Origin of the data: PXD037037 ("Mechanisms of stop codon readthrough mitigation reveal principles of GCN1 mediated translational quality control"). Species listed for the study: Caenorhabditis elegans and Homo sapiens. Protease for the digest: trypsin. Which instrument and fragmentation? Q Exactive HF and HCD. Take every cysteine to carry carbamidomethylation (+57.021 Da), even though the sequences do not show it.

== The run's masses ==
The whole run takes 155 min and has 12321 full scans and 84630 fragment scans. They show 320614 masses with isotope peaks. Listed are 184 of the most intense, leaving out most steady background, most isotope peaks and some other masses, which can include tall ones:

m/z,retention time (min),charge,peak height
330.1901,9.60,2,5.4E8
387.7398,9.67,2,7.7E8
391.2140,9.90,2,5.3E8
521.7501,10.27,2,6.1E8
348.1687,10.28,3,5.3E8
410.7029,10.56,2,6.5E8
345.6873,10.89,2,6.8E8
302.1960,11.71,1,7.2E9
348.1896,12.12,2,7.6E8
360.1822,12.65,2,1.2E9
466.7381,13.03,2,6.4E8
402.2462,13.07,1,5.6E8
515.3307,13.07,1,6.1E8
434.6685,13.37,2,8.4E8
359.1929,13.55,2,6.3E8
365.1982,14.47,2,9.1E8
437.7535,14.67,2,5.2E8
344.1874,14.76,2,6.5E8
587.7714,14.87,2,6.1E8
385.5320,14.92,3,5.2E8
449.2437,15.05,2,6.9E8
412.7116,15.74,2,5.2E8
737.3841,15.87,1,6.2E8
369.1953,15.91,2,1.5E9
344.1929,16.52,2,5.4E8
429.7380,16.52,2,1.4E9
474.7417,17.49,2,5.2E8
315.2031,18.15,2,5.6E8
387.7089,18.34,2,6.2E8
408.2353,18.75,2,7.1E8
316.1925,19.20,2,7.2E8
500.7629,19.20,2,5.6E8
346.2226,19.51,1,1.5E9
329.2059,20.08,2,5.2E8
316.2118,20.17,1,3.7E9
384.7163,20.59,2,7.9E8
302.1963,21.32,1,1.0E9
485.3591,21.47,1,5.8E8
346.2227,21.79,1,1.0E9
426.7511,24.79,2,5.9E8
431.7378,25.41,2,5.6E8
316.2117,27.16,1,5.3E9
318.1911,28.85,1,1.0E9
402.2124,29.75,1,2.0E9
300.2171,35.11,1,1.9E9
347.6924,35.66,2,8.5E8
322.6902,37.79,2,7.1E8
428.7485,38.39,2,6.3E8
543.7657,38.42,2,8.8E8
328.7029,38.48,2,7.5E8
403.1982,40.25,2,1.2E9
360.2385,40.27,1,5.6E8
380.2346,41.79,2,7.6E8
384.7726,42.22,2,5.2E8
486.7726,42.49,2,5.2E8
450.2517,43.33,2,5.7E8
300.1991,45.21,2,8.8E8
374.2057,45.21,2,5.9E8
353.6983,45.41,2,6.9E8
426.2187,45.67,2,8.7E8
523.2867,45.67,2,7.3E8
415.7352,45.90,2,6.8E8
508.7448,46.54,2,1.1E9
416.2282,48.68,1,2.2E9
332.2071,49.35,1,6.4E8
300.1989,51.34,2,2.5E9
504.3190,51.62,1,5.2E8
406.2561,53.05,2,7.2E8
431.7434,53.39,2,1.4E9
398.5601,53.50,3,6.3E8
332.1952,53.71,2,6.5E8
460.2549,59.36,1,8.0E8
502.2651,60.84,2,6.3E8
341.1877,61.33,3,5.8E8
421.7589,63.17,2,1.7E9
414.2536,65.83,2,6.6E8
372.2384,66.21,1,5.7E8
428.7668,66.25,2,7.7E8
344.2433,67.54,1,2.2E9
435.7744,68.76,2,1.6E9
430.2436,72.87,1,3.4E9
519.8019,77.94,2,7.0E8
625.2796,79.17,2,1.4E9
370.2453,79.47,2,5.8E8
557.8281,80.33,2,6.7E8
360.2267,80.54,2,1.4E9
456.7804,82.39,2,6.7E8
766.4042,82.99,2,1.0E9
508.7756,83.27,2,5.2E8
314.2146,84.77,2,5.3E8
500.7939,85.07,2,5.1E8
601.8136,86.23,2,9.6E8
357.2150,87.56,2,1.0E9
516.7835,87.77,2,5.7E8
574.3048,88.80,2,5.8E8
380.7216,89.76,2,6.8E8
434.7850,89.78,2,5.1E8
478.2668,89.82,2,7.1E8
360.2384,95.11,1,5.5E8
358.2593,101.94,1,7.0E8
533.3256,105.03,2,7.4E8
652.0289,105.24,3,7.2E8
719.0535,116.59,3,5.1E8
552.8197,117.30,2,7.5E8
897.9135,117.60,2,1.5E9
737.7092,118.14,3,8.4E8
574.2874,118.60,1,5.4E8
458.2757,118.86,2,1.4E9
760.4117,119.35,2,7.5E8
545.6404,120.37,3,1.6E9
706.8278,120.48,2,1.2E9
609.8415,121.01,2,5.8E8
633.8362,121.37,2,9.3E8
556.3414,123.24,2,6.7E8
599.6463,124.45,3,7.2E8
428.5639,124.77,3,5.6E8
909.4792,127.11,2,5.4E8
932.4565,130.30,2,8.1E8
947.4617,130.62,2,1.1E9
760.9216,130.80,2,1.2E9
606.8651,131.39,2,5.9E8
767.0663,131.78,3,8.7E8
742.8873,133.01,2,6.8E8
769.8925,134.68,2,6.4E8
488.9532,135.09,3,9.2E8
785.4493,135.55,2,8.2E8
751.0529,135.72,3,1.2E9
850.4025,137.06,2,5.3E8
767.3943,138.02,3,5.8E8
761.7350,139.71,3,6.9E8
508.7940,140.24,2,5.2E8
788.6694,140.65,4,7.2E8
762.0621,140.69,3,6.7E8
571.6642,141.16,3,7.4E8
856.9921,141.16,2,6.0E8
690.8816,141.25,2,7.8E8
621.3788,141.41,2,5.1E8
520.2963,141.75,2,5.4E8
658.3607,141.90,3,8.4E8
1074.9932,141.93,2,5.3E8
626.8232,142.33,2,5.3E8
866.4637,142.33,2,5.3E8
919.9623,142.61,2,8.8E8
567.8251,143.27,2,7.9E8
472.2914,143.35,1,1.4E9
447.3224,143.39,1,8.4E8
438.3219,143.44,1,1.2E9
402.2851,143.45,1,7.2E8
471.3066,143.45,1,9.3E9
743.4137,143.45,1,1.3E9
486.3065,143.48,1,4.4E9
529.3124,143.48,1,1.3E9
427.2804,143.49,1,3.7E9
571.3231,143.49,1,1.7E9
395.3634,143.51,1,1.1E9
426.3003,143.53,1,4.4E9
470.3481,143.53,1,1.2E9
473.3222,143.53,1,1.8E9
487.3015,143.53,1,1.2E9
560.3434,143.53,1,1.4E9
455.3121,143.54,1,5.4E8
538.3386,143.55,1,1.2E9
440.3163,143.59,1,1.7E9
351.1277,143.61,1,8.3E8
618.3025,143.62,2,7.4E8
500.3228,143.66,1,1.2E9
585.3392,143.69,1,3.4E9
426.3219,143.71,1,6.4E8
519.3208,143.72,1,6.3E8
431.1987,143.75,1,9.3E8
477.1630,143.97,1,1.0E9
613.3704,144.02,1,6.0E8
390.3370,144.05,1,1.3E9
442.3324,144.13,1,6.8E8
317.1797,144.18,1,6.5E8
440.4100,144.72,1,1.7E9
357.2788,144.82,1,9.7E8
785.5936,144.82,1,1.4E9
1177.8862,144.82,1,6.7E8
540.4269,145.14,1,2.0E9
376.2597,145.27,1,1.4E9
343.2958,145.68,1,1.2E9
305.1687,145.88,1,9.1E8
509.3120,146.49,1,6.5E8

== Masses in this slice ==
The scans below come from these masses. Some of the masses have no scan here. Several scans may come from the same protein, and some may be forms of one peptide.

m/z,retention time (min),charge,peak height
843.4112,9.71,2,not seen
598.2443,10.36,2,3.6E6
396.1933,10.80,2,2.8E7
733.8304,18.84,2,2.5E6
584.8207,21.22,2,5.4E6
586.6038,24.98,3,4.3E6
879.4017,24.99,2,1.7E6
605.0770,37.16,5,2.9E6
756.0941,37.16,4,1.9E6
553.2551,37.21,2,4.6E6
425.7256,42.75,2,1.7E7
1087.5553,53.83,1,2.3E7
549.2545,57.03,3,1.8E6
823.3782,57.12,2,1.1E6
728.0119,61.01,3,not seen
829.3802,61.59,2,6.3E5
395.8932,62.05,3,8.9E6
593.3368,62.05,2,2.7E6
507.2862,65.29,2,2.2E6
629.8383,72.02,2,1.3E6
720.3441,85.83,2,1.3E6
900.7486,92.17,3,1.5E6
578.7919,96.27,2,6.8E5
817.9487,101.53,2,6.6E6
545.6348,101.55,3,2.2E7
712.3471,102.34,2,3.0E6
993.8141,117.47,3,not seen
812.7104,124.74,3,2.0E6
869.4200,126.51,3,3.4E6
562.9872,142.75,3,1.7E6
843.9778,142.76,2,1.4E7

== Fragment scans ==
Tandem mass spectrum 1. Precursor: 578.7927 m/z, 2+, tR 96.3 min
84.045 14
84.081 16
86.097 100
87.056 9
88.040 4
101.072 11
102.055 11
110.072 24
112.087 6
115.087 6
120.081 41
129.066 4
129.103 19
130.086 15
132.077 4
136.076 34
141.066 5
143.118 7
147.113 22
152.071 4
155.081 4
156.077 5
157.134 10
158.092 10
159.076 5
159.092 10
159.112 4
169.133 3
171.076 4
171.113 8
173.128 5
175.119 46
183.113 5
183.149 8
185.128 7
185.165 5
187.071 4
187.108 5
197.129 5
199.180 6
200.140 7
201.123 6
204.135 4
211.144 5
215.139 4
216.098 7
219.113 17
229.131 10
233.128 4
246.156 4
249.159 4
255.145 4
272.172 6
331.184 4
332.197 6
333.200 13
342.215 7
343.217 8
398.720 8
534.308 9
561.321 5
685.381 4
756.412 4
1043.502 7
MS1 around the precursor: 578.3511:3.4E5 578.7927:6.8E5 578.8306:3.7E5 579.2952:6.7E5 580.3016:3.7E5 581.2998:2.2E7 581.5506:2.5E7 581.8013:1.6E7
Candidate peptides:
1. IGDDAWNLPR (prob. 99%)
Protein: Serine/threonine-protein phosphatase 2A regulatory subunit sur-6 (sur-6, G5EDR3)
What each peak is: {"86.097": "imm(L/I)", "87.056": "imm(N)", "88.040": "imm(D)", "112.087": "imm(R-NH3)", "143.118": "a2", "158.092": "y1-NH3", "159.092": "imm(W)", "171.113": "b2", "175.119": "y1", "255.145": "y2-NH3", "272.172": "y2", "685.381": "y5", "756.412": "y6", "1043.502": "y9"}

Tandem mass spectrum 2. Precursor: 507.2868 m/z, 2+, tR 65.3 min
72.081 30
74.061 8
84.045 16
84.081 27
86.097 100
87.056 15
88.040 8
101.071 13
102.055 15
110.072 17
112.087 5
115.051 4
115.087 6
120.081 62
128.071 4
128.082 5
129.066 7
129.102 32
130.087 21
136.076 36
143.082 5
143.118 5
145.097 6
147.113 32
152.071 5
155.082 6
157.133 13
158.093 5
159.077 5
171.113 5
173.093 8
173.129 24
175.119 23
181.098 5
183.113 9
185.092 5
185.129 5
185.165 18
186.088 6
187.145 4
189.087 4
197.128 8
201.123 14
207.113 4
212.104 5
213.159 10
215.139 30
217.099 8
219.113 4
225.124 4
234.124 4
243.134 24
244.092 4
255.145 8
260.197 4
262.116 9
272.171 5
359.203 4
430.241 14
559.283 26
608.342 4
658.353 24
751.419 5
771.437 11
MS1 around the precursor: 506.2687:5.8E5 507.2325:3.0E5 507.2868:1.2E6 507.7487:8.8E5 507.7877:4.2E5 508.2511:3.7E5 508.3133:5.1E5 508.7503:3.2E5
Candidate peptides:
1. ELIVEASPR (prob. 99%)
Protein: Serine/threonine-protein phosphatase 2A regulatory subunit sur-6 (sur-6, G5EDR3)
What each peak is: {"72.081": "imm(V)", "84.045": "imm(E-H2O)", "86.097": "imm(L/I)", "102.055": "a1", "112.087": "imm(R-NH3)", "158.093": "y1-NH3", "175.119": "y1", "207.113": "y4-NH3(2+)", "215.139": "a2", "225.124": "b2-H2O", "243.134": "b2", "255.145": "y2-NH3", "272.171": "y2", "359.203": "y3", "430.241": "y4", "559.283": "y5", "658.353": "y6", "771.437": "y7"}

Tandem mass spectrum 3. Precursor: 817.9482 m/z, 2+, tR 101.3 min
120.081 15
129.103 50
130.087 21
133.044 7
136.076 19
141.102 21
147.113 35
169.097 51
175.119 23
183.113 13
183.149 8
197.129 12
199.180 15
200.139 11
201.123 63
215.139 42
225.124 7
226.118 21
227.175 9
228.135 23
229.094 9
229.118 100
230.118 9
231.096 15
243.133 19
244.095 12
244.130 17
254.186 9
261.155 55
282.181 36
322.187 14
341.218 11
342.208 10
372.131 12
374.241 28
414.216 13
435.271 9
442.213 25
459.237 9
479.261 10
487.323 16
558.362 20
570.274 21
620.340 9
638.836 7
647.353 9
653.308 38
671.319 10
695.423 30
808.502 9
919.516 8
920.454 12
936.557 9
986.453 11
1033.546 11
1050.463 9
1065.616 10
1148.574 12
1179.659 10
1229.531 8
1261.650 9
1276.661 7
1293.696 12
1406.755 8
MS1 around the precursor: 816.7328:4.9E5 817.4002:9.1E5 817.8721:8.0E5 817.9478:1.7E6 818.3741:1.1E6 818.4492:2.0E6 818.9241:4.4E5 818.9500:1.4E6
Candidate peptides:
1. VELNNEQIHALLNK (prob. 99%)
Protein: OCIA domain-containing protein (CELE_F48C1.6, O01572)
What each peak is: {"129.103": "y1-H2O", "130.087": "y1-NH3", "147.113": "y1", "199.180": "int(LL-CO)", "200.139": "int(LN-CO)", "201.123": "a2", "215.139": "int(EL-CO)", "225.124": "int(EL-H2O)", "227.175": "int(LL)", "228.135": "int(LN)", "229.094": "int(NN)", "229.118": "b2", "243.133": "int(EL)", "244.095": "int(NE)", "244.130": "y2-NH3", "261.155": "y2", "322.187": "int(IHA)", "341.218": "int(LLN)", "342.208": "b3", "374.241": "y3", "435.271": "int(IHAL)", "487.323": "y4", "558.362": "y5", "638.836": "y11-NH3(2+)", "647.353": "y11(2+)", "695.423": "y6", "808.502": "y7", "936.557": "y8", "1065.616": "y9", "1148.574": "b10", "1179.659": "y10", "1261.650": "b11", "1276.661": "y11-NH3", "1293.696": "y11", "1406.755": "y12"}

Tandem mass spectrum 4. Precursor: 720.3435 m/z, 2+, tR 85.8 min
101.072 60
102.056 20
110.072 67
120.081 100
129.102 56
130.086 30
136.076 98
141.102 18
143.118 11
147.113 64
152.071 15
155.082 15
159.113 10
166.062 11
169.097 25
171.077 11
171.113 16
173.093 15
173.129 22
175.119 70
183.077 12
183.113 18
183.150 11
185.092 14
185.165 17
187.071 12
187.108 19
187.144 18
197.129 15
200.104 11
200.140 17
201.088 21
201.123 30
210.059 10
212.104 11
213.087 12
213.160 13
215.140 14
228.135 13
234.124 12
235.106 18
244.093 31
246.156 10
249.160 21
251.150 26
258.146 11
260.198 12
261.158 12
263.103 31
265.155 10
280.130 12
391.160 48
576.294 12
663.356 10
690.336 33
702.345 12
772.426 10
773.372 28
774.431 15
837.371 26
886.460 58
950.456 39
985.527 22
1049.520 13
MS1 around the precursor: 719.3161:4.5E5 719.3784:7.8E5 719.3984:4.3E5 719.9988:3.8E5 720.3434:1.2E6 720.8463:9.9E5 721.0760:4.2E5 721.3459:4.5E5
Candidate peptides:
1. FDQVLM(ox)NCGLAR (prob. 99%)
Protein: KH domain-containing protein akap-1 (akap-1, Q09285)
What each peak is: {"101.072": "imm(Q)", "120.081": "imm(F)", "175.119": "y1", "235.106": "a2", "246.156": "y2", "263.103": "b2", "391.160": "b3", "576.294": "y5", "690.336": "y6", "773.372": "y7-CH4SO", "837.371": "y7", "886.460": "y8-CH4SO", "950.456": "y8", "985.527": "y9-CH4SO", "1049.520": "y9"}

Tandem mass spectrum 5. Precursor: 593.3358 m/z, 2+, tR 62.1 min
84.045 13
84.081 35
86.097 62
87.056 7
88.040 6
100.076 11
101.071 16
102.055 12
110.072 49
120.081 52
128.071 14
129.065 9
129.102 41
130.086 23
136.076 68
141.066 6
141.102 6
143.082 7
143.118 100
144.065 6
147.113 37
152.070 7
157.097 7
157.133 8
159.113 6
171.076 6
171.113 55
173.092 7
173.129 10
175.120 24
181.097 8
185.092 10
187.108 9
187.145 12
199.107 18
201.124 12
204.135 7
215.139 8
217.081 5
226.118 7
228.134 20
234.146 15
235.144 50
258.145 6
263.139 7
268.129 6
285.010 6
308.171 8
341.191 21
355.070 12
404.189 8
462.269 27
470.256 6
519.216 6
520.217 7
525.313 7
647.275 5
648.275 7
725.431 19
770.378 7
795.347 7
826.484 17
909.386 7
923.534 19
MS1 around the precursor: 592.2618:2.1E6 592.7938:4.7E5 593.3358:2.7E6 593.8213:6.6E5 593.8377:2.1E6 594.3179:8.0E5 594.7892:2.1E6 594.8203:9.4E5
Candidate peptides:
1. VYPTSIALHGK (prob. 99%)
Protein: FACT complex subunit SSRP1-A (hmg-4, P41848) (or a close relative)
What each peak is: {"84.081": "imm(K-NH3)", "86.097": "imm(L/I)", "110.072": "imm(H)", "129.102": "y1-H2O", "130.086": "y1-NH3", "136.076": "imm(Y)", "147.113": "y1", "187.108": "y2-NH3", "204.135": "y2", "235.144": "a2", "263.139": "b2", "308.171": "int(LHG)", "341.191": "y3", "462.269": "y9(2+)", "525.313": "y5", "725.431": "y7", "826.484": "y8", "923.534": "y9"}

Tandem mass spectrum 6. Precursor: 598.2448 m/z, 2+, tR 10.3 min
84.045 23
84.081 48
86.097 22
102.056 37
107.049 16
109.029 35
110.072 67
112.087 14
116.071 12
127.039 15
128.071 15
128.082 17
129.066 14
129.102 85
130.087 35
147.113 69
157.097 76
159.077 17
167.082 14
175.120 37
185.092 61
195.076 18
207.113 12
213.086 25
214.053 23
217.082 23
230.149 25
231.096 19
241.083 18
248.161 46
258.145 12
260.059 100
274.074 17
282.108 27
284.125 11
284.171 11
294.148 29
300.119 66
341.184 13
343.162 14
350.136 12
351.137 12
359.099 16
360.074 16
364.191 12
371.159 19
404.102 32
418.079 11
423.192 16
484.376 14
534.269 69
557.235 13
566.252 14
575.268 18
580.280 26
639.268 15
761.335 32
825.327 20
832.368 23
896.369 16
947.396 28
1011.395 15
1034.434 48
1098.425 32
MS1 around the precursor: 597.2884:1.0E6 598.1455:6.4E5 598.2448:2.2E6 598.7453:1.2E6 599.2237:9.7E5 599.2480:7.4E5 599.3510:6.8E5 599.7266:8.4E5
Candidate peptides:
1. PSDAGETDEM(ox)K (prob. 99%)
Protein: Host cell factor homolog hcf-1 (hcf-1, G5EC23)
What each peak is: {"84.045": "imm(E-H2O)", "84.081": "imm(K-NH3)", "102.056": "imm(E)", "129.102": "y1-H2O", "130.087": "y1-NH3", "147.113": "y1", "157.097": "a2", "167.082": "b2-H2O", "185.092": "b2", "230.149": "y2-CH4SO", "282.108": "b3-H2O", "294.148": "y2", "300.119": "b3", "343.162": "a4", "371.159": "b4", "423.192": "y3", "575.268": "y5-CH4SO", "639.268": "y5", "761.335": "y7-CH4SO", "825.327": "y7", "832.368": "y8-CH4SO", "896.369": "y8", "947.396": "y9-CH4SO", "1011.395": "y9", "1034.434": "y10-CH4SO", "1098.425": "y10"}

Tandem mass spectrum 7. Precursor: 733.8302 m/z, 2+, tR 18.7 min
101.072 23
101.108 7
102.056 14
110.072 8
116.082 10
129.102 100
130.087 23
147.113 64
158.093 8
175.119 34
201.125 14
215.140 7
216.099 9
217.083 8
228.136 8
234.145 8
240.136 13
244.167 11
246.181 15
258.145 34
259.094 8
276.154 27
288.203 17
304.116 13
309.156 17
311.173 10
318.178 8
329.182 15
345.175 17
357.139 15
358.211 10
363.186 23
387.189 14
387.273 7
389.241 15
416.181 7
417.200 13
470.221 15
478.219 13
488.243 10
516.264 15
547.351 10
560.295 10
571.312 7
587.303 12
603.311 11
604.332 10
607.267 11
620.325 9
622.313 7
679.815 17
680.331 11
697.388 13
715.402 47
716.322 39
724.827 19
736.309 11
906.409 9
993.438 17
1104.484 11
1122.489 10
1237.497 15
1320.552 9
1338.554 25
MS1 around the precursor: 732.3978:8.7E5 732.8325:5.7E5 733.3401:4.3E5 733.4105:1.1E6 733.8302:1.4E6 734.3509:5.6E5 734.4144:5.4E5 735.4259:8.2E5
Candidate peptides:
1. KTDESGLEEDSEK (prob. 99%)
Protein: Host cell factor homolog hcf-1 (hcf-1, G5EC23)
What each peak is: {"101.108": "a1", "102.056": "imm(E)", "129.102": "y1-H2O", "130.087": "y1-NH3", "147.113": "y1", "258.145": "y2-H2O", "276.154": "y2", "345.175": "b3", "363.186": "y3", "387.189": "int(ESGL)", "478.219": "y4", "607.267": "y5", "724.827": "precursor-H2O(2+)", "736.309": "y6", "906.409": "y8", "993.438": "y9", "1104.484": "b10", "1122.489": "y10", "1237.497": "y11", "1320.552": "b12", "1338.554": "y12"}

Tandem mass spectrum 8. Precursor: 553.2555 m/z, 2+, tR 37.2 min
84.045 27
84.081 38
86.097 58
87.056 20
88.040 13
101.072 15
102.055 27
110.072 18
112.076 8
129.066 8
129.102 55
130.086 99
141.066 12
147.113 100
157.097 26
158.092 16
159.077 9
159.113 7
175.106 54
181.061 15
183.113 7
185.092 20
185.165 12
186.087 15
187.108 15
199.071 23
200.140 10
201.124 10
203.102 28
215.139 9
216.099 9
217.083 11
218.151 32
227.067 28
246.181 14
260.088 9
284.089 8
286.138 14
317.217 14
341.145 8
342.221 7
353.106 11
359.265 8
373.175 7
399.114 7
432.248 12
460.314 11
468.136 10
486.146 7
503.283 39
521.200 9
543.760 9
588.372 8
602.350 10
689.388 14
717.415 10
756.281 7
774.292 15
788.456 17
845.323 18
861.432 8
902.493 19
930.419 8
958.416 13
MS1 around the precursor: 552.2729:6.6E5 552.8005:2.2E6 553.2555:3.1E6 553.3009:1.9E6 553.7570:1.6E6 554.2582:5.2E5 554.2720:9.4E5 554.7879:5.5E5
Candidate peptides:
1. EDGDSVADVAK (prob. 99%)
Protein: FACT complex subunit SSRP1-A (hmg-4, P41848)
What each peak is: {"84.045": "imm(E-H2O)", "84.081": "imm(K-NH3)", "88.040": "imm(D)", "102.055": "a1", "129.102": "y1-H2O", "130.086": "y1-NH3", "147.113": "y1", "200.140": "y2-H2O", "201.124": "y2-NH3", "217.083": "a2", "218.151": "y2", "227.067": "b2-H2O", "260.088": "int(GDS)", "284.089": "b3-H2O", "286.138": "int(VAD)", "317.217": "y3", "373.175": "int(DSVA)", "399.114": "b4-H2O", "432.248": "y4", "486.146": "b5-H2O", "503.283": "y5", "602.350": "y6", "689.388": "y7", "861.432": "y9"}

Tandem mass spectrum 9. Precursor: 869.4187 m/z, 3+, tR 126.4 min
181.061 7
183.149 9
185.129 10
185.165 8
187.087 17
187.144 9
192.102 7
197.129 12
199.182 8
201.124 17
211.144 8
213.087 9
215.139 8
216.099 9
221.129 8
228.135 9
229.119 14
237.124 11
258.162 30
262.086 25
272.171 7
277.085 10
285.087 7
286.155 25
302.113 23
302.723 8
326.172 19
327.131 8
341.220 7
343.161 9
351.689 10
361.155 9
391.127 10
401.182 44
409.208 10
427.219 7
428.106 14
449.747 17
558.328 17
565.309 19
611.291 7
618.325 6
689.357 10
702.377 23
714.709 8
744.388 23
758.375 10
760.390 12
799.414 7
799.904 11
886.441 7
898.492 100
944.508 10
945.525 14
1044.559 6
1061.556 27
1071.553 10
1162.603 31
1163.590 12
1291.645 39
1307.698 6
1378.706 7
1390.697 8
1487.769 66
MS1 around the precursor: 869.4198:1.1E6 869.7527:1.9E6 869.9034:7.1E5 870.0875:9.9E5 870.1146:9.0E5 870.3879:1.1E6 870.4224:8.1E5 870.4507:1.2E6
Candidate peptides:
1. VWDLNM(ox)ESQPVETYPVHNYLR (prob. 99%)
Protein: Serine/threonine-protein phosphatase 2A regulatory subunit sur-6 (sur-6, G5EDR3)
What each peak is: {"197.129": "int(PV)", "201.124": "int(DL-CO)", "216.099": "int(SQ)", "228.135": "int(LN)", "229.119": "int(DL)", "258.162": "a2", "262.086": "int(NM(ox))", "277.085": "int(M(ox)E)", "286.155": "b2", "302.113": "int(WD)", "326.172": "int(PVE)", "343.161": "int(DLN)", "351.689": "y5(2+)", "391.127": "int(NM(ox)E)", "401.182": "b3", "427.219": "int(PVET)", "449.747": "y7(2+)", "565.309": "y4", "611.291": "int(PVHNY)", "744.388": "y12(2+)", "799.414": "y13-H2O(2+)", "799.904": "y13-NH3(2+)", "898.492": "y7", "1061.556": "y8", "1162.603": "y9", "1291.645": "y10", "1487.769": "y12"}

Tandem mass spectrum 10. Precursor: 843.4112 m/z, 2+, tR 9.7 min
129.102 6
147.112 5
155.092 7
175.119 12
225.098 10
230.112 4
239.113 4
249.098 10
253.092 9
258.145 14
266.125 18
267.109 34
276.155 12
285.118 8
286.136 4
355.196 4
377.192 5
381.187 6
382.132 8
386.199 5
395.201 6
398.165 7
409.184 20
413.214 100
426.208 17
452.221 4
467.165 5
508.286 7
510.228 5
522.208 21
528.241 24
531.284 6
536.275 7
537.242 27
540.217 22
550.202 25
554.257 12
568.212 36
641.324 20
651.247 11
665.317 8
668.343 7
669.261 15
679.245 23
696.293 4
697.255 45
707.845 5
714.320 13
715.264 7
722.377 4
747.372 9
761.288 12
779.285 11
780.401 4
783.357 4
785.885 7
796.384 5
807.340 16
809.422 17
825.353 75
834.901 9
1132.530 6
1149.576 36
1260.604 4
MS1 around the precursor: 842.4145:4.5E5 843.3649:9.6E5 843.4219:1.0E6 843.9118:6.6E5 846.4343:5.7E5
Candidate peptides:
1. DGVHQPQQQHQQQK (prob. 99%)
Protein: KH domain-containing protein akap-1 (akap-1, Q09285)
What each peak is: {"129.102": "y1-H2O", "147.112": "y1", "258.145": "y2-NH3", "381.187": "a4", "386.199": "y3-NH3", "409.184": "b4", "531.284": "y4", "537.242": "b5", "668.343": "y5", "707.845": "y11(2+)", "785.885": "y13(2+)", "834.901": "precursor-NH3(2+)", "1132.530": "y9-NH3", "1149.576": "y9", "1260.604": "y10-NH3"}

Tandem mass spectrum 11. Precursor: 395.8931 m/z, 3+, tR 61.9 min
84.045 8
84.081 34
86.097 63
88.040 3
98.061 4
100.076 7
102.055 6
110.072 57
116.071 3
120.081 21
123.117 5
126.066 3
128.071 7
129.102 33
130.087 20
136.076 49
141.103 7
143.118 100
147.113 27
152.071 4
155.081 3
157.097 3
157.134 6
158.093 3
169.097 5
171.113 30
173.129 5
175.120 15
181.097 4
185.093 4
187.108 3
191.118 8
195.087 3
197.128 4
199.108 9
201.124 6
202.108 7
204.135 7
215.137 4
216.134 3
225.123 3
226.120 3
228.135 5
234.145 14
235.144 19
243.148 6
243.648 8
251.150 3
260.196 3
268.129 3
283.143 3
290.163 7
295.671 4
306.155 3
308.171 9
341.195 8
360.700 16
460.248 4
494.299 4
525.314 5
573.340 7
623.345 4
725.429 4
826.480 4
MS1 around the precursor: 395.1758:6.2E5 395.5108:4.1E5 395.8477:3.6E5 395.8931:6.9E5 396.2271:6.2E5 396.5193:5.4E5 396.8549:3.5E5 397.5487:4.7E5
Same neutral mass as scan 5, in a different charge state and at about the same time. The peaks in common include scan 5's y1, y2, y3, y5, y7 and y8.
Candidate peptides:
1. VYPTSIALHGK (prob. 98%)
Protein: FACT complex subunit SSRP1-A (hmg-4, P41848) (or a close relative)
What each peak is: {"84.081": "imm(K-NH3)", "86.097": "imm(L/I)", "110.072": "imm(H)", "129.102": "y1-H2O", "130.087": "y1-NH3", "136.076": "imm(Y)", "147.113": "y1", "187.108": "y2-NH3", "204.135": "y2", "235.144": "a2", "308.171": "int(LHG)", "341.195": "y3", "525.314": "y5", "725.429": "y7", "826.480": "y8"}

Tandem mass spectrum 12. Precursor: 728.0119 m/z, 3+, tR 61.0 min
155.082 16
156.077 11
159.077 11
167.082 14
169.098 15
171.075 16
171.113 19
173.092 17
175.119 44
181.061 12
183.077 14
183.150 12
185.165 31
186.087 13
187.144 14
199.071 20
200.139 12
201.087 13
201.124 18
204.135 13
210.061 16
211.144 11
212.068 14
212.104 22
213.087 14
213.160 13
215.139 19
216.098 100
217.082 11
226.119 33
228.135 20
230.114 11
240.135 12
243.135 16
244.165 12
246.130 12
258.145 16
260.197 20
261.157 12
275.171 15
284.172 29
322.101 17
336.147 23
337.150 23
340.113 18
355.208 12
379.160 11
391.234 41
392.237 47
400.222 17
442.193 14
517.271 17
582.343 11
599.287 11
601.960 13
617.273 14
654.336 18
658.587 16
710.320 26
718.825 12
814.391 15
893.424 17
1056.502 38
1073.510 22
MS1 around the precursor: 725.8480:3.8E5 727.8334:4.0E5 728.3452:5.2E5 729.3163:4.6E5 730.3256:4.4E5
Candidate peptides:
1. TNYPNNSGFIYQQHGGQQK as its M+1 isotope (prob. 90%)
Protein: Host cell factor homolog hcf-1 (hcf-1, G5EC23)
What each peak is: {"199.071": "b2-NH3", "216.098": "b2", "258.145": "y2-NH3", "275.171": "y2", "379.160": "b3", "517.271": "y5", "654.336": "y6", "893.424": "y8-NH3", "1073.510": "y9"}

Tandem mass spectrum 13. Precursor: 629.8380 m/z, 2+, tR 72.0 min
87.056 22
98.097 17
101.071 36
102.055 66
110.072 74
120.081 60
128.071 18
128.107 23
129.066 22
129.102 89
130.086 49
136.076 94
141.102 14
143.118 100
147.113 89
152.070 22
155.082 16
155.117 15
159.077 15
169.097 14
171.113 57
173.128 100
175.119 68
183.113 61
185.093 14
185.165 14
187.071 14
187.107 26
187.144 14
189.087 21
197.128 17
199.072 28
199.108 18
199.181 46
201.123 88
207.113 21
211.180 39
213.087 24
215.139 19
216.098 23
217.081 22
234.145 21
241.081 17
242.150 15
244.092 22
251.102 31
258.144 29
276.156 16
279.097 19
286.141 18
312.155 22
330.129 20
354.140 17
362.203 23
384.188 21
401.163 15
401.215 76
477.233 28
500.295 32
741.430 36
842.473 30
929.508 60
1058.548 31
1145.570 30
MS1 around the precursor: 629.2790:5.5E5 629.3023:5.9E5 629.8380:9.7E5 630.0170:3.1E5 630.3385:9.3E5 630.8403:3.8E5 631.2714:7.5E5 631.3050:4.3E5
Candidate peptides:
1. LSESTIQVPER (prob. 99%)
Protein: HECT domain-containing protein (herc-1, Q9BL11)
What each peak is: {"101.071": "imm(Q)", "102.055": "imm(E)", "173.128": "a2", "175.119": "y1", "183.113": "b2-H2O", "201.123": "b2", "312.155": "b3-H2O", "384.188": "y3-NH3", "401.215": "y3", "741.430": "y6", "842.473": "y7", "929.508": "y8", "1058.548": "y9", "1145.570": "y10"}

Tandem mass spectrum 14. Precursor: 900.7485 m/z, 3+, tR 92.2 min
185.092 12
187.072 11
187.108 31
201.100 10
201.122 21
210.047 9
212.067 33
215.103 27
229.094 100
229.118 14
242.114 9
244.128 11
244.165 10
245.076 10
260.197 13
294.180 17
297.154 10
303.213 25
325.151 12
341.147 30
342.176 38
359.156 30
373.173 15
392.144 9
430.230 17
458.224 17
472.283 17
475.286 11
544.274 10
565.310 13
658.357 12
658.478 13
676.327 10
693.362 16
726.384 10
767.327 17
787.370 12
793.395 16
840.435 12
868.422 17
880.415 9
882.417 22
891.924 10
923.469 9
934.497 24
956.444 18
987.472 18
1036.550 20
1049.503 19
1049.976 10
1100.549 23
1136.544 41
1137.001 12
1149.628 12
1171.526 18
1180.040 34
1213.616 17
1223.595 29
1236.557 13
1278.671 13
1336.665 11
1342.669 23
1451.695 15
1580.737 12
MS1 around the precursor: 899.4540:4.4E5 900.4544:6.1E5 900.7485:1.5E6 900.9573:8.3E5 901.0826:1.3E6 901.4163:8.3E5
Candidate peptides:
1. NNLSSSGETTEEDLSSDQLQFDRK (prob. 99%)
Protein: Serine/threonine-protein phosphatase 2A regulatory subunit sur-6 (sur-6, G5EDR3)
What each peak is: {"201.100": "a2", "212.067": "b2-NH3", "229.094": "b2", "303.213": "y2", "325.151": "b3-NH3", "342.176": "b3", "565.310": "y4", "676.327": "y5-NH3", "693.362": "y5", "934.497": "y7", "956.444": "y16(2+)", "1049.503": "y18(2+)", "1136.544": "y9", "1171.526": "y21-NH3(2+)", "1180.040": "y21(2+)", "1223.595": "y10", "1236.557": "y22(2+)", "1336.665": "y11", "1451.695": "y12", "1580.737": "y13"}

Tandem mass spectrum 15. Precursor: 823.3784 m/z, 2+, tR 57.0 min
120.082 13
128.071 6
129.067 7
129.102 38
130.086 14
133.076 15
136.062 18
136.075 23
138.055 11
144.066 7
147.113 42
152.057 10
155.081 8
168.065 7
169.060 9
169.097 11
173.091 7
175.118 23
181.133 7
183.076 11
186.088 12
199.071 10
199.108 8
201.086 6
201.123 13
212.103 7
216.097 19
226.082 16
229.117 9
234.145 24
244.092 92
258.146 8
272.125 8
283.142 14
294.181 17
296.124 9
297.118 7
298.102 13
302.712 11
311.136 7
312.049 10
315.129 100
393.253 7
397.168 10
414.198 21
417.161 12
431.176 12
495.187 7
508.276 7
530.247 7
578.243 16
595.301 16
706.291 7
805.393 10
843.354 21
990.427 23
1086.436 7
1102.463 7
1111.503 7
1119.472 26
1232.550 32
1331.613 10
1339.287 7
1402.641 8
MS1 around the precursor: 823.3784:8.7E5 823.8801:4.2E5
Candidate peptides:
1. NEAVLEFHQNDDSK (prob. 99%)
Protein: FACT complex subunit SSRP1-A (hmg-4, P41848)
What each peak is: {"120.082": "imm(F)", "129.102": "y1-H2O", "130.086": "y1-NH3", "147.113": "y1", "173.091": "int(EA-CO)", "183.076": "int(EA-H2O)", "201.086": "int(EA)", "216.097": "a2", "226.082": "b2-H2O", "234.145": "y2", "244.092": "b2", "297.118": "b3-H2O", "298.102": "b3-NH3", "315.129": "b3", "397.168": "b4-NH3", "414.198": "b4", "578.243": "y5", "706.291": "y6", "843.354": "y7", "990.427": "y8", "1119.472": "y9", "1232.550": "y10", "1331.613": "y11", "1402.641": "y12"}

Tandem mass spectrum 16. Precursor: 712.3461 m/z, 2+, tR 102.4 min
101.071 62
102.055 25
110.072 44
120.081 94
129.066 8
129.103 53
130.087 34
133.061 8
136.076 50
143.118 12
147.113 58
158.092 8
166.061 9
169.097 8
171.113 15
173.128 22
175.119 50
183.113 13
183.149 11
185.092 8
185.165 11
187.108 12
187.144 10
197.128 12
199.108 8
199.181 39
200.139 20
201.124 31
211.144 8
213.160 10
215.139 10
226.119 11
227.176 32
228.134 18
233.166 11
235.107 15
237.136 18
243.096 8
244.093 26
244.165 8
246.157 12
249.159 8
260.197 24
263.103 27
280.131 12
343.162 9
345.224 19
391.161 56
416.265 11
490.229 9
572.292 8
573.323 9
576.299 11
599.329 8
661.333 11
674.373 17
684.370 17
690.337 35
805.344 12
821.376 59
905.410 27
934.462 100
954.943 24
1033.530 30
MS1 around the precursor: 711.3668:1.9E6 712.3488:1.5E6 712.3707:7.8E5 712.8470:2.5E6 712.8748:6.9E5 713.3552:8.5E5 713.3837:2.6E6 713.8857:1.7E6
Against scan 4, this peptide measures about 15.99 Da lighter. Shared peaks include that scan's b2, b3, y1, y2 and y6. Shifted by that mass: that scan's y7 to 821.376, y8 to 934.462, y9 to 1033.530.
Candidate peptides:
1. FDQVLMNCGLAR (prob. 99%)
Protein: KH domain-containing protein akap-1 (akap-1, Q09285)
What each peak is: {"101.071": "imm(Q)", "120.081": "imm(F)", "158.092": "y1-NH3", "175.119": "y1", "235.107": "a2", "246.157": "y2", "263.103": "b2", "343.162": "int(DQV)", "391.161": "b3", "416.265": "y4", "490.229": "b4", "690.337": "y6", "821.376": "y7", "934.462": "y8", "1033.530": "y9"}

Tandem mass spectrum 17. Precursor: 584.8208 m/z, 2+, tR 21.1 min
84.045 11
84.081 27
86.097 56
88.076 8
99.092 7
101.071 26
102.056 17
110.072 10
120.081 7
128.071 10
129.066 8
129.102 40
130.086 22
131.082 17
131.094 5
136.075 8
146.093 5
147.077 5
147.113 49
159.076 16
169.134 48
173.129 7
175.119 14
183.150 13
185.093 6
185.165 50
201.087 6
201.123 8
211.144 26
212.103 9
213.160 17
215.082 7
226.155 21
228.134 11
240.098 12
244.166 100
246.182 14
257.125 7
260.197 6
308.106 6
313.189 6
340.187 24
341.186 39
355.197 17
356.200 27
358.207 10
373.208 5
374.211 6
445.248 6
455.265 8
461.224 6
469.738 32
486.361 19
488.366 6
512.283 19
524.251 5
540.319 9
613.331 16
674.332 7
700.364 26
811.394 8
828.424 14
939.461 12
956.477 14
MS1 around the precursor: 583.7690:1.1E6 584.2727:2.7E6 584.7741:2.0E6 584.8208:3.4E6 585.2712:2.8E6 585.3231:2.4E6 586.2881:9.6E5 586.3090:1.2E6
Candidate peptides:
1. IVQQSTGPNPK (prob. 99%)
Protein: Host cell factor homolog hcf-1 (hcf-1, G5EC23)
What each peak is: {"84.045": "imm(Q-NH3)", "84.081": "imm(K-NH3)", "86.097": "imm(L/I)", "101.071": "imm(Q)", "129.102": "y1-H2O", "130.086": "y1-NH3", "131.082": "int(TG-CO)", "147.113": "y1", "159.076": "int(TG)", "185.165": "a2", "212.103": "int(PN)", "213.160": "b2", "226.155": "y2-H2O", "228.134": "int(VQ)", "244.166": "y2", "257.125": "int(QQ)", "341.186": "y3-NH3", "358.207": "y3", "455.265": "y4", "469.738": "y9-H2O(2+)", "512.283": "y5", "613.331": "y6", "700.364": "y7", "811.394": "y8-NH3", "828.424": "y8", "939.461": "y9-NH3", "956.477": "y9"}

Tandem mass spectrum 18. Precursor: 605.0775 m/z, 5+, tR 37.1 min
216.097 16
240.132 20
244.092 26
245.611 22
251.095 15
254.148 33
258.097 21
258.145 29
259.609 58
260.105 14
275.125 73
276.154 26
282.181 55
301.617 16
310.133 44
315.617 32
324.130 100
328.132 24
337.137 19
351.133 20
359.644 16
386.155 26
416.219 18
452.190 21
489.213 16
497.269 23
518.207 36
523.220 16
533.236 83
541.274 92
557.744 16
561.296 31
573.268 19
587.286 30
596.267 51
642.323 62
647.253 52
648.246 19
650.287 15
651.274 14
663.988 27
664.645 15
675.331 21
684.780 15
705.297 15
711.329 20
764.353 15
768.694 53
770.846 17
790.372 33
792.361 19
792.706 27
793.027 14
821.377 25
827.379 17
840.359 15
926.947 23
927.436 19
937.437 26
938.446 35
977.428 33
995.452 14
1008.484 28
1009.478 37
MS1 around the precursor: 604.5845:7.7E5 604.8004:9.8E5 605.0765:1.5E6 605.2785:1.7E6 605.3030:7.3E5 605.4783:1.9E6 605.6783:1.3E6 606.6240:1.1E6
Candidate peptides:
1. HHENEAGDAAHAQIIESPHHENASYEK (prob. 99%)
Protein: KH domain-containing protein akap-1 (akap-1, Q09285)
What each peak is: {"216.097": "int(EN-CO)", "244.092": "int(EN)", "251.095": "b4-NH3(2+)", "258.145": "y2-H2O", "259.609": "b4(2+)", "275.125": "b2", "276.154": "y2", "315.617": "b5-NH3(2+)", "324.130": "b5(2+)", "351.133": "b6-NH3(2+)", "359.644": "b6(2+)", "386.155": "b3-H2O", "452.190": "int(HENA)", "489.213": "y8(2+)", "518.207": "b4", "557.744": "y9(2+)", "647.253": "b5", "663.988": "y17(3+)", "684.780": "b13(2+)", "705.297": "y12-H2O(2+)", "711.329": "y6", "768.694": "y21(3+)", "770.846": "y13(2+)", "792.361": "y22(3+)", "840.359": "y7", "926.947": "y16(2+)", "977.428": "y8"}

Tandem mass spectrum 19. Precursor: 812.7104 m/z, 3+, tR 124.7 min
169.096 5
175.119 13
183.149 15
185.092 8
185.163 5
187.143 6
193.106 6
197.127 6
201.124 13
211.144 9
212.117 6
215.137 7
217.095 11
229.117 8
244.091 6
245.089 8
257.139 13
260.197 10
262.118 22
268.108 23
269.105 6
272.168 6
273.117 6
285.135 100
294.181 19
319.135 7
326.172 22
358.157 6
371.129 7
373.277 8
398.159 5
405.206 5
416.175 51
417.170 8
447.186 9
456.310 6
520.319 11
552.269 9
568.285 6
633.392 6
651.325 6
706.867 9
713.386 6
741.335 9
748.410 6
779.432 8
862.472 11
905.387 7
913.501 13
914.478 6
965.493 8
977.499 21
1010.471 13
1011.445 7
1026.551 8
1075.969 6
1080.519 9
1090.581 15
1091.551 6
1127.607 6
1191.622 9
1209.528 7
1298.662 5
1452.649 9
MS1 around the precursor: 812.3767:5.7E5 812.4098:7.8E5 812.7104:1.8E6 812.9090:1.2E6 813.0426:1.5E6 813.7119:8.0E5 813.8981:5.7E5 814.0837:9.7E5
Candidate peptides:
1. FHMPIDLENEEDADKVEEFK as its M+1 isotope (prob. 99%)
Protein: FACT complex subunit SSRP1-A (hmg-4, P41848)
What each peak is: {"183.149": "int(PI-CO)", "201.124": "int(ID-CO)", "211.144": "int(PI)", "212.117": "y3(2+)", "229.117": "int(ID)", "244.091": "int(EN)", "257.139": "a2", "269.105": "int(HM)", "285.135": "b2", "294.181": "y2", "326.172": "y5(2+)", "398.159": "b3-H2O", "416.175": "b3", "552.269": "y4", "741.335": "b6", "779.432": "y6", "965.493": "y8", "1010.471": "y17(2+)", "1080.519": "y9", "1209.528": "b10-NH3", "1452.649": "y12"}

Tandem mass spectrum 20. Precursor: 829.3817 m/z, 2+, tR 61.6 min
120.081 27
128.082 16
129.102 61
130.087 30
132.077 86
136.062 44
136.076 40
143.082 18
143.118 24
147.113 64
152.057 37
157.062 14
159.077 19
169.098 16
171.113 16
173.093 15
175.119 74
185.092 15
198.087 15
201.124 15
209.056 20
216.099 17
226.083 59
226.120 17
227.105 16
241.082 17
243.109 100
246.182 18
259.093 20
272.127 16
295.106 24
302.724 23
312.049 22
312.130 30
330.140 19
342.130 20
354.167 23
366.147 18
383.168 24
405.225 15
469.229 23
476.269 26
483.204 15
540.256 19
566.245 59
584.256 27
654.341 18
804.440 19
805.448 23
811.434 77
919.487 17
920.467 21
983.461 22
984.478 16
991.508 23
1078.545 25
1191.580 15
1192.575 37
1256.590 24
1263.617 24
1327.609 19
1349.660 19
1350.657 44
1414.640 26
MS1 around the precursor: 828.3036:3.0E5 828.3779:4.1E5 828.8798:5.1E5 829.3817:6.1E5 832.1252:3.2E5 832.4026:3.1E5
Candidate peptides:
1. NQSANSADSQLAFM(ox)R as its M+2 isotope (prob. 70%)
2. NQSAN(deam)SADSQLAFM(ox)R as its M+1 isotope (prob. 5%)
3. none of these (prob. 25%)
Protein: Host cell factor homolog hcf-1 (hcf-1, G5EC23), if the peptide is right
What each peak is (best match): {"120.081": "imm(F)", "175.119": "y1", "226.083": "b2-NH3", "243.109": "b2", "312.130": "b3-H2O", "330.140": "b3", "366.147": "int(AFM(ox))", "383.168": "b4-H2O", "405.225": "y3-CH4SO", "469.229": "y3", "540.256": "y4", "804.440": "y7-CH4SO", "805.448": "y7-CH4SO+i", "983.461": "y8", "1191.580": "y11-CH4SO", "1192.575": "y11-CH4SO+i"}

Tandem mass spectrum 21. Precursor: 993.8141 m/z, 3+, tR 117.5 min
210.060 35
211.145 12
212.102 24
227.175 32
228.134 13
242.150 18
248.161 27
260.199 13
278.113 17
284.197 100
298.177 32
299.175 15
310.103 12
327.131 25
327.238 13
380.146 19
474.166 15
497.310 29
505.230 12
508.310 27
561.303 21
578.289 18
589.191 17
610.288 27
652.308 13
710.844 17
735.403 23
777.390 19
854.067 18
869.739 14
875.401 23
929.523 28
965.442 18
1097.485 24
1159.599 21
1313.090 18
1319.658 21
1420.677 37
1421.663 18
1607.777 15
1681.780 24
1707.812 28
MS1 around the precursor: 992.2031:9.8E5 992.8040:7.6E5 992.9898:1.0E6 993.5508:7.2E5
Candidate peptides:
1. IIGAPNDM(ox)DGTAVTSVTCGEQHTVFLTK as its M+1 isotope (prob. 50%)
2. IIGAPN(deam)DM(ox)DGTAVTSVTCGEQHTVFLTK (prob. 35%)
3. IIGAP(ox)NDMDGTAVTSVTCGEQHTVFLTK as its M+1 isotope (prob. 5%)
Protein: HECT domain-containing protein (herc-1, Q9BL11)
What each peak is (best match): {"227.175": "b2", "242.150": "int(IGA)", "248.161": "y2", "284.197": "b3", "327.131": "int(PND)", "474.166": "int(PNDM(ox))", "508.310": "y4", "589.191": "int(PNDM(ox)D)", "710.844": "y12(2+)", "1159.599": "y10", "1319.658": "y11", "1420.677": "y12", "1707.812": "y15"}

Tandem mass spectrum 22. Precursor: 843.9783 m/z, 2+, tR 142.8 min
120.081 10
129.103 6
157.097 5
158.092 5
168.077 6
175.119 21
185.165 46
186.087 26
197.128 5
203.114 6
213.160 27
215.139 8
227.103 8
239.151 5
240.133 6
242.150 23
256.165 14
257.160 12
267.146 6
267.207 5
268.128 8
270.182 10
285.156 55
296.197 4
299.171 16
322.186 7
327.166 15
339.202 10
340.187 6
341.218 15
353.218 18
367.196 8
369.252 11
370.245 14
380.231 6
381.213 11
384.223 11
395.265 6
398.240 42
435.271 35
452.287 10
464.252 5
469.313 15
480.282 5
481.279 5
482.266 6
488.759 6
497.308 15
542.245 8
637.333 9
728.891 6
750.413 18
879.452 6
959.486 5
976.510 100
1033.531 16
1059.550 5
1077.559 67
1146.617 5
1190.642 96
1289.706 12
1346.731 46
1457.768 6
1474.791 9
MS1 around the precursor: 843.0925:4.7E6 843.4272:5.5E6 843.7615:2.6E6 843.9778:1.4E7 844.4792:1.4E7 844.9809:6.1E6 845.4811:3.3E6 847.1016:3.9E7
Candidate peptides:
1. VLQGVITPELSDIFR (prob. 99%)
Protein: PLCXc domain-containing protein (CELE_F38E9.1, Q20177)
What each peak is: {"120.081": "imm(F)", "129.103": "int(GV-CO)", "157.097": "int(GV)", "158.092": "y1-NH3", "175.119": "y1", "185.165": "a2", "186.087": "int(QG)", "197.128": "int(IT-H2O)", "213.160": "b2", "215.139": "int(IT)", "227.103": "int(PE)", "242.150": "int(LQ)", "270.182": "int(GVI)", "285.156": "int(QGV)", "299.171": "int(LQG)", "322.186": "y2", "340.187": "int(PEL)", "341.218": "b3", "370.245": "a4", "380.231": "b4-H2O", "381.213": "b4-NH3", "398.240": "b4", "435.271": "y3", "469.313": "a5", "480.282": "b5-NH3", "488.759": "y8(2+)", "497.308": "b5", "542.245": "int(PELSD)", "637.333": "y5", "728.891": "y13-H2O(2+)", "750.413": "y6", "879.452": "y7", "959.486": "y8-NH3", "976.510": "y8", "1059.550": "y9-H2O", "1077.559": "y9", "1190.642": "y10", "1289.706": "y11", "1346.731": "y12", "1457.768": "y13-NH3", "1474.791": "y13"}

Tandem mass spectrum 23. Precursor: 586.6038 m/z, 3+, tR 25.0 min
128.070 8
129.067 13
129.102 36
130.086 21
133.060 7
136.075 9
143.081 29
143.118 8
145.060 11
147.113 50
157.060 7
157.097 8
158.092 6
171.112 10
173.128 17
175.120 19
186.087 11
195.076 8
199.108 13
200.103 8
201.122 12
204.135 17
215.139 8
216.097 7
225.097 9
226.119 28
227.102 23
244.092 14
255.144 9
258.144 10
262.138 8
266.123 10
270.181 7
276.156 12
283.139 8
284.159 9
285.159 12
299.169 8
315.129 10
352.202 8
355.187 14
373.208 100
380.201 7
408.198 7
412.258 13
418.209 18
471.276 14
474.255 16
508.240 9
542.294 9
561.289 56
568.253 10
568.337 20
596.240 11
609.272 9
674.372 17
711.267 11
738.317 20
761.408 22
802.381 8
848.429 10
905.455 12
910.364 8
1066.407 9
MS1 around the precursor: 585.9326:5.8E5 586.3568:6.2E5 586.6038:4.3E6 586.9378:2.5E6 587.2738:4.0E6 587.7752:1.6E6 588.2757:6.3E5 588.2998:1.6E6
Candidate peptides:
1. AAGAHSNEN(deam)GSSISTPEK (prob. 99%)
Protein: Trimeric intracellular cation channel type 1B.1 (tric-1B.1, Q9NA75)
What each peak is: {"129.067": "int(AG)", "129.102": "y1-H2O", "130.086": "y1-NH3", "143.081": "b2", "145.060": "int(GS)", "147.113": "y1", "171.112": "int(TP-CO)", "173.128": "int(SI-CO)", "199.108": "int(TP)", "200.103": "b3", "201.122": "int(SI)", "216.097": "int(NE-CO)", "225.097": "int(HS)", "227.102": "int(PE)", "244.092": "int(NE)", "258.144": "y2-H2O", "266.123": "int(GAH)", "276.156": "y2", "373.208": "y3", "380.201": "a5", "408.198": "b5", "474.255": "y4", "561.289": "y5", "609.272": "b7", "674.372": "y6", "738.317": "b8", "761.408": "y7", "848.429": "y8", "905.455": "y9", "910.364": "b10"}

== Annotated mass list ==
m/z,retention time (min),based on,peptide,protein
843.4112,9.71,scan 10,DGVHQPQQQHQQQK,akap-1
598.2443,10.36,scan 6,PSDAGETDEM(ox)K,hcf-1
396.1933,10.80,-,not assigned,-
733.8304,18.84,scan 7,KTDESGLEEDSEK,hcf-1
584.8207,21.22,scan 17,IVQQSTGPNPK,hcf-1
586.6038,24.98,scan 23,AAGAHSNEN(deam)GSSISTPEK,tric-1B.1
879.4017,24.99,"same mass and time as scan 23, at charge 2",AAGAHSNEN(deam)GSSISTPEK,tric-1B.1
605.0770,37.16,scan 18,HHENEAGDAAHAQIIESPHHENASYEK,akap-1
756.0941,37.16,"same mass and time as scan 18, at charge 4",HHENEAGDAAHAQIIESPHHENASYEK,akap-1
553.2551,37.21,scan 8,EDGDSVADVAK,hmg-4
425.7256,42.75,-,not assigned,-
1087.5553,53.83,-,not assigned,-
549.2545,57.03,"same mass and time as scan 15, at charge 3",NEAVLEFHQNDDSK,hmg-4
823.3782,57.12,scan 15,NEAVLEFHQNDDSK,hmg-4
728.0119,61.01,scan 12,TNYPNNSGFIYQQHGGQQK as its M+1 isotope,hcf-1
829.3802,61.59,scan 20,NQSANSADSQLAFM(ox)R as its M+2 isotope (uncertain),"hcf-1, if the peptide is right"
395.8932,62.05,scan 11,VYPTSIALHGK,hmg-4 (or a close relative)
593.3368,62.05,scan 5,VYPTSIALHGK,hmg-4 (or a close relative)
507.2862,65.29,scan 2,ELIVEASPR,sur-6
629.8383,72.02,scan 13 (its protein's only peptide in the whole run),LSESTIQVPER,herc-1 (rests on one peptide)
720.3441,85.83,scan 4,FDQVLM(ox)NCGLAR,akap-1
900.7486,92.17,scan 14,NNLSSSGETTEEDLSSDQLQFDRK,sur-6
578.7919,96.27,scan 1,IGDDAWNLPR,sur-6
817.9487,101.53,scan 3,VELNNEQIHALLNK,OCIA domain-containing protein (O01572)
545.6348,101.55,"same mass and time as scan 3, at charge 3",VELNNEQIHALLNK,OCIA domain-containing protein (O01572)
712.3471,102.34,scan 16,FDQVLMNCGLAR,akap-1
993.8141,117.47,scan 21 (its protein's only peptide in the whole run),IIGAPNDM(ox)DGTAVTSVTCGEQHTVFLTK as its M+1 isotope (modification uncertain),herc-1 (rests on one peptide)
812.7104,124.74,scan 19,FHMPIDLENEEDADKVEEFK as its M+1 isotope,hmg-4
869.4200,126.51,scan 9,VWDLNM(ox)ESQPVETYPVHNYLR,sur-6
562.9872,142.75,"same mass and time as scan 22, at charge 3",VLQGVITPELSDIFR,PLCXc domain-containing protein (Q20177)
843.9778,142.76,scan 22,VLQGVITPELSDIFR,PLCXc domain-containing protein (Q20177)

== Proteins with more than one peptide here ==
- Scans 1, 2, 9 and 14: 4 peptides of Serine/threonine-protein phosphatase 2A regulatory subunit sur-6 (sur-6, G5EDR3). These scans cover residues 170-179, 201-209, 350-370 and 445-468 of its 495 residues.
- Scans 4, 10, 16 and 18: 3 peptides of KH domain-containing protein akap-1 (akap-1, Q09285). These scans cover residues 414-427, 462-488 and 818-829 of its 867 residues.
- Scans 5, 8, 11, 15 and 19: 4 peptides of FACT complex subunit SSRP1-A (hmg-4, P41848). These scans cover residues 143-156, 164-183, 219-229 and 576-586 of its 697 residues. 1 of the peptides could also come from a close relative.
- Scans 6, 7, 12 and 17: 4 peptides of Host cell factor homolog hcf-1 (hcf-1, G5EC23). These scans cover residues 32-42, 517-529, 533-543 and 757-775 of its 782 residues. Scan 20 may belong here too.
- Scans 13 and 21: 2 peptides of HECT domain-containing protein (herc-1, Q9BL11). These scans cover residues 20-58 of its 1019 residues.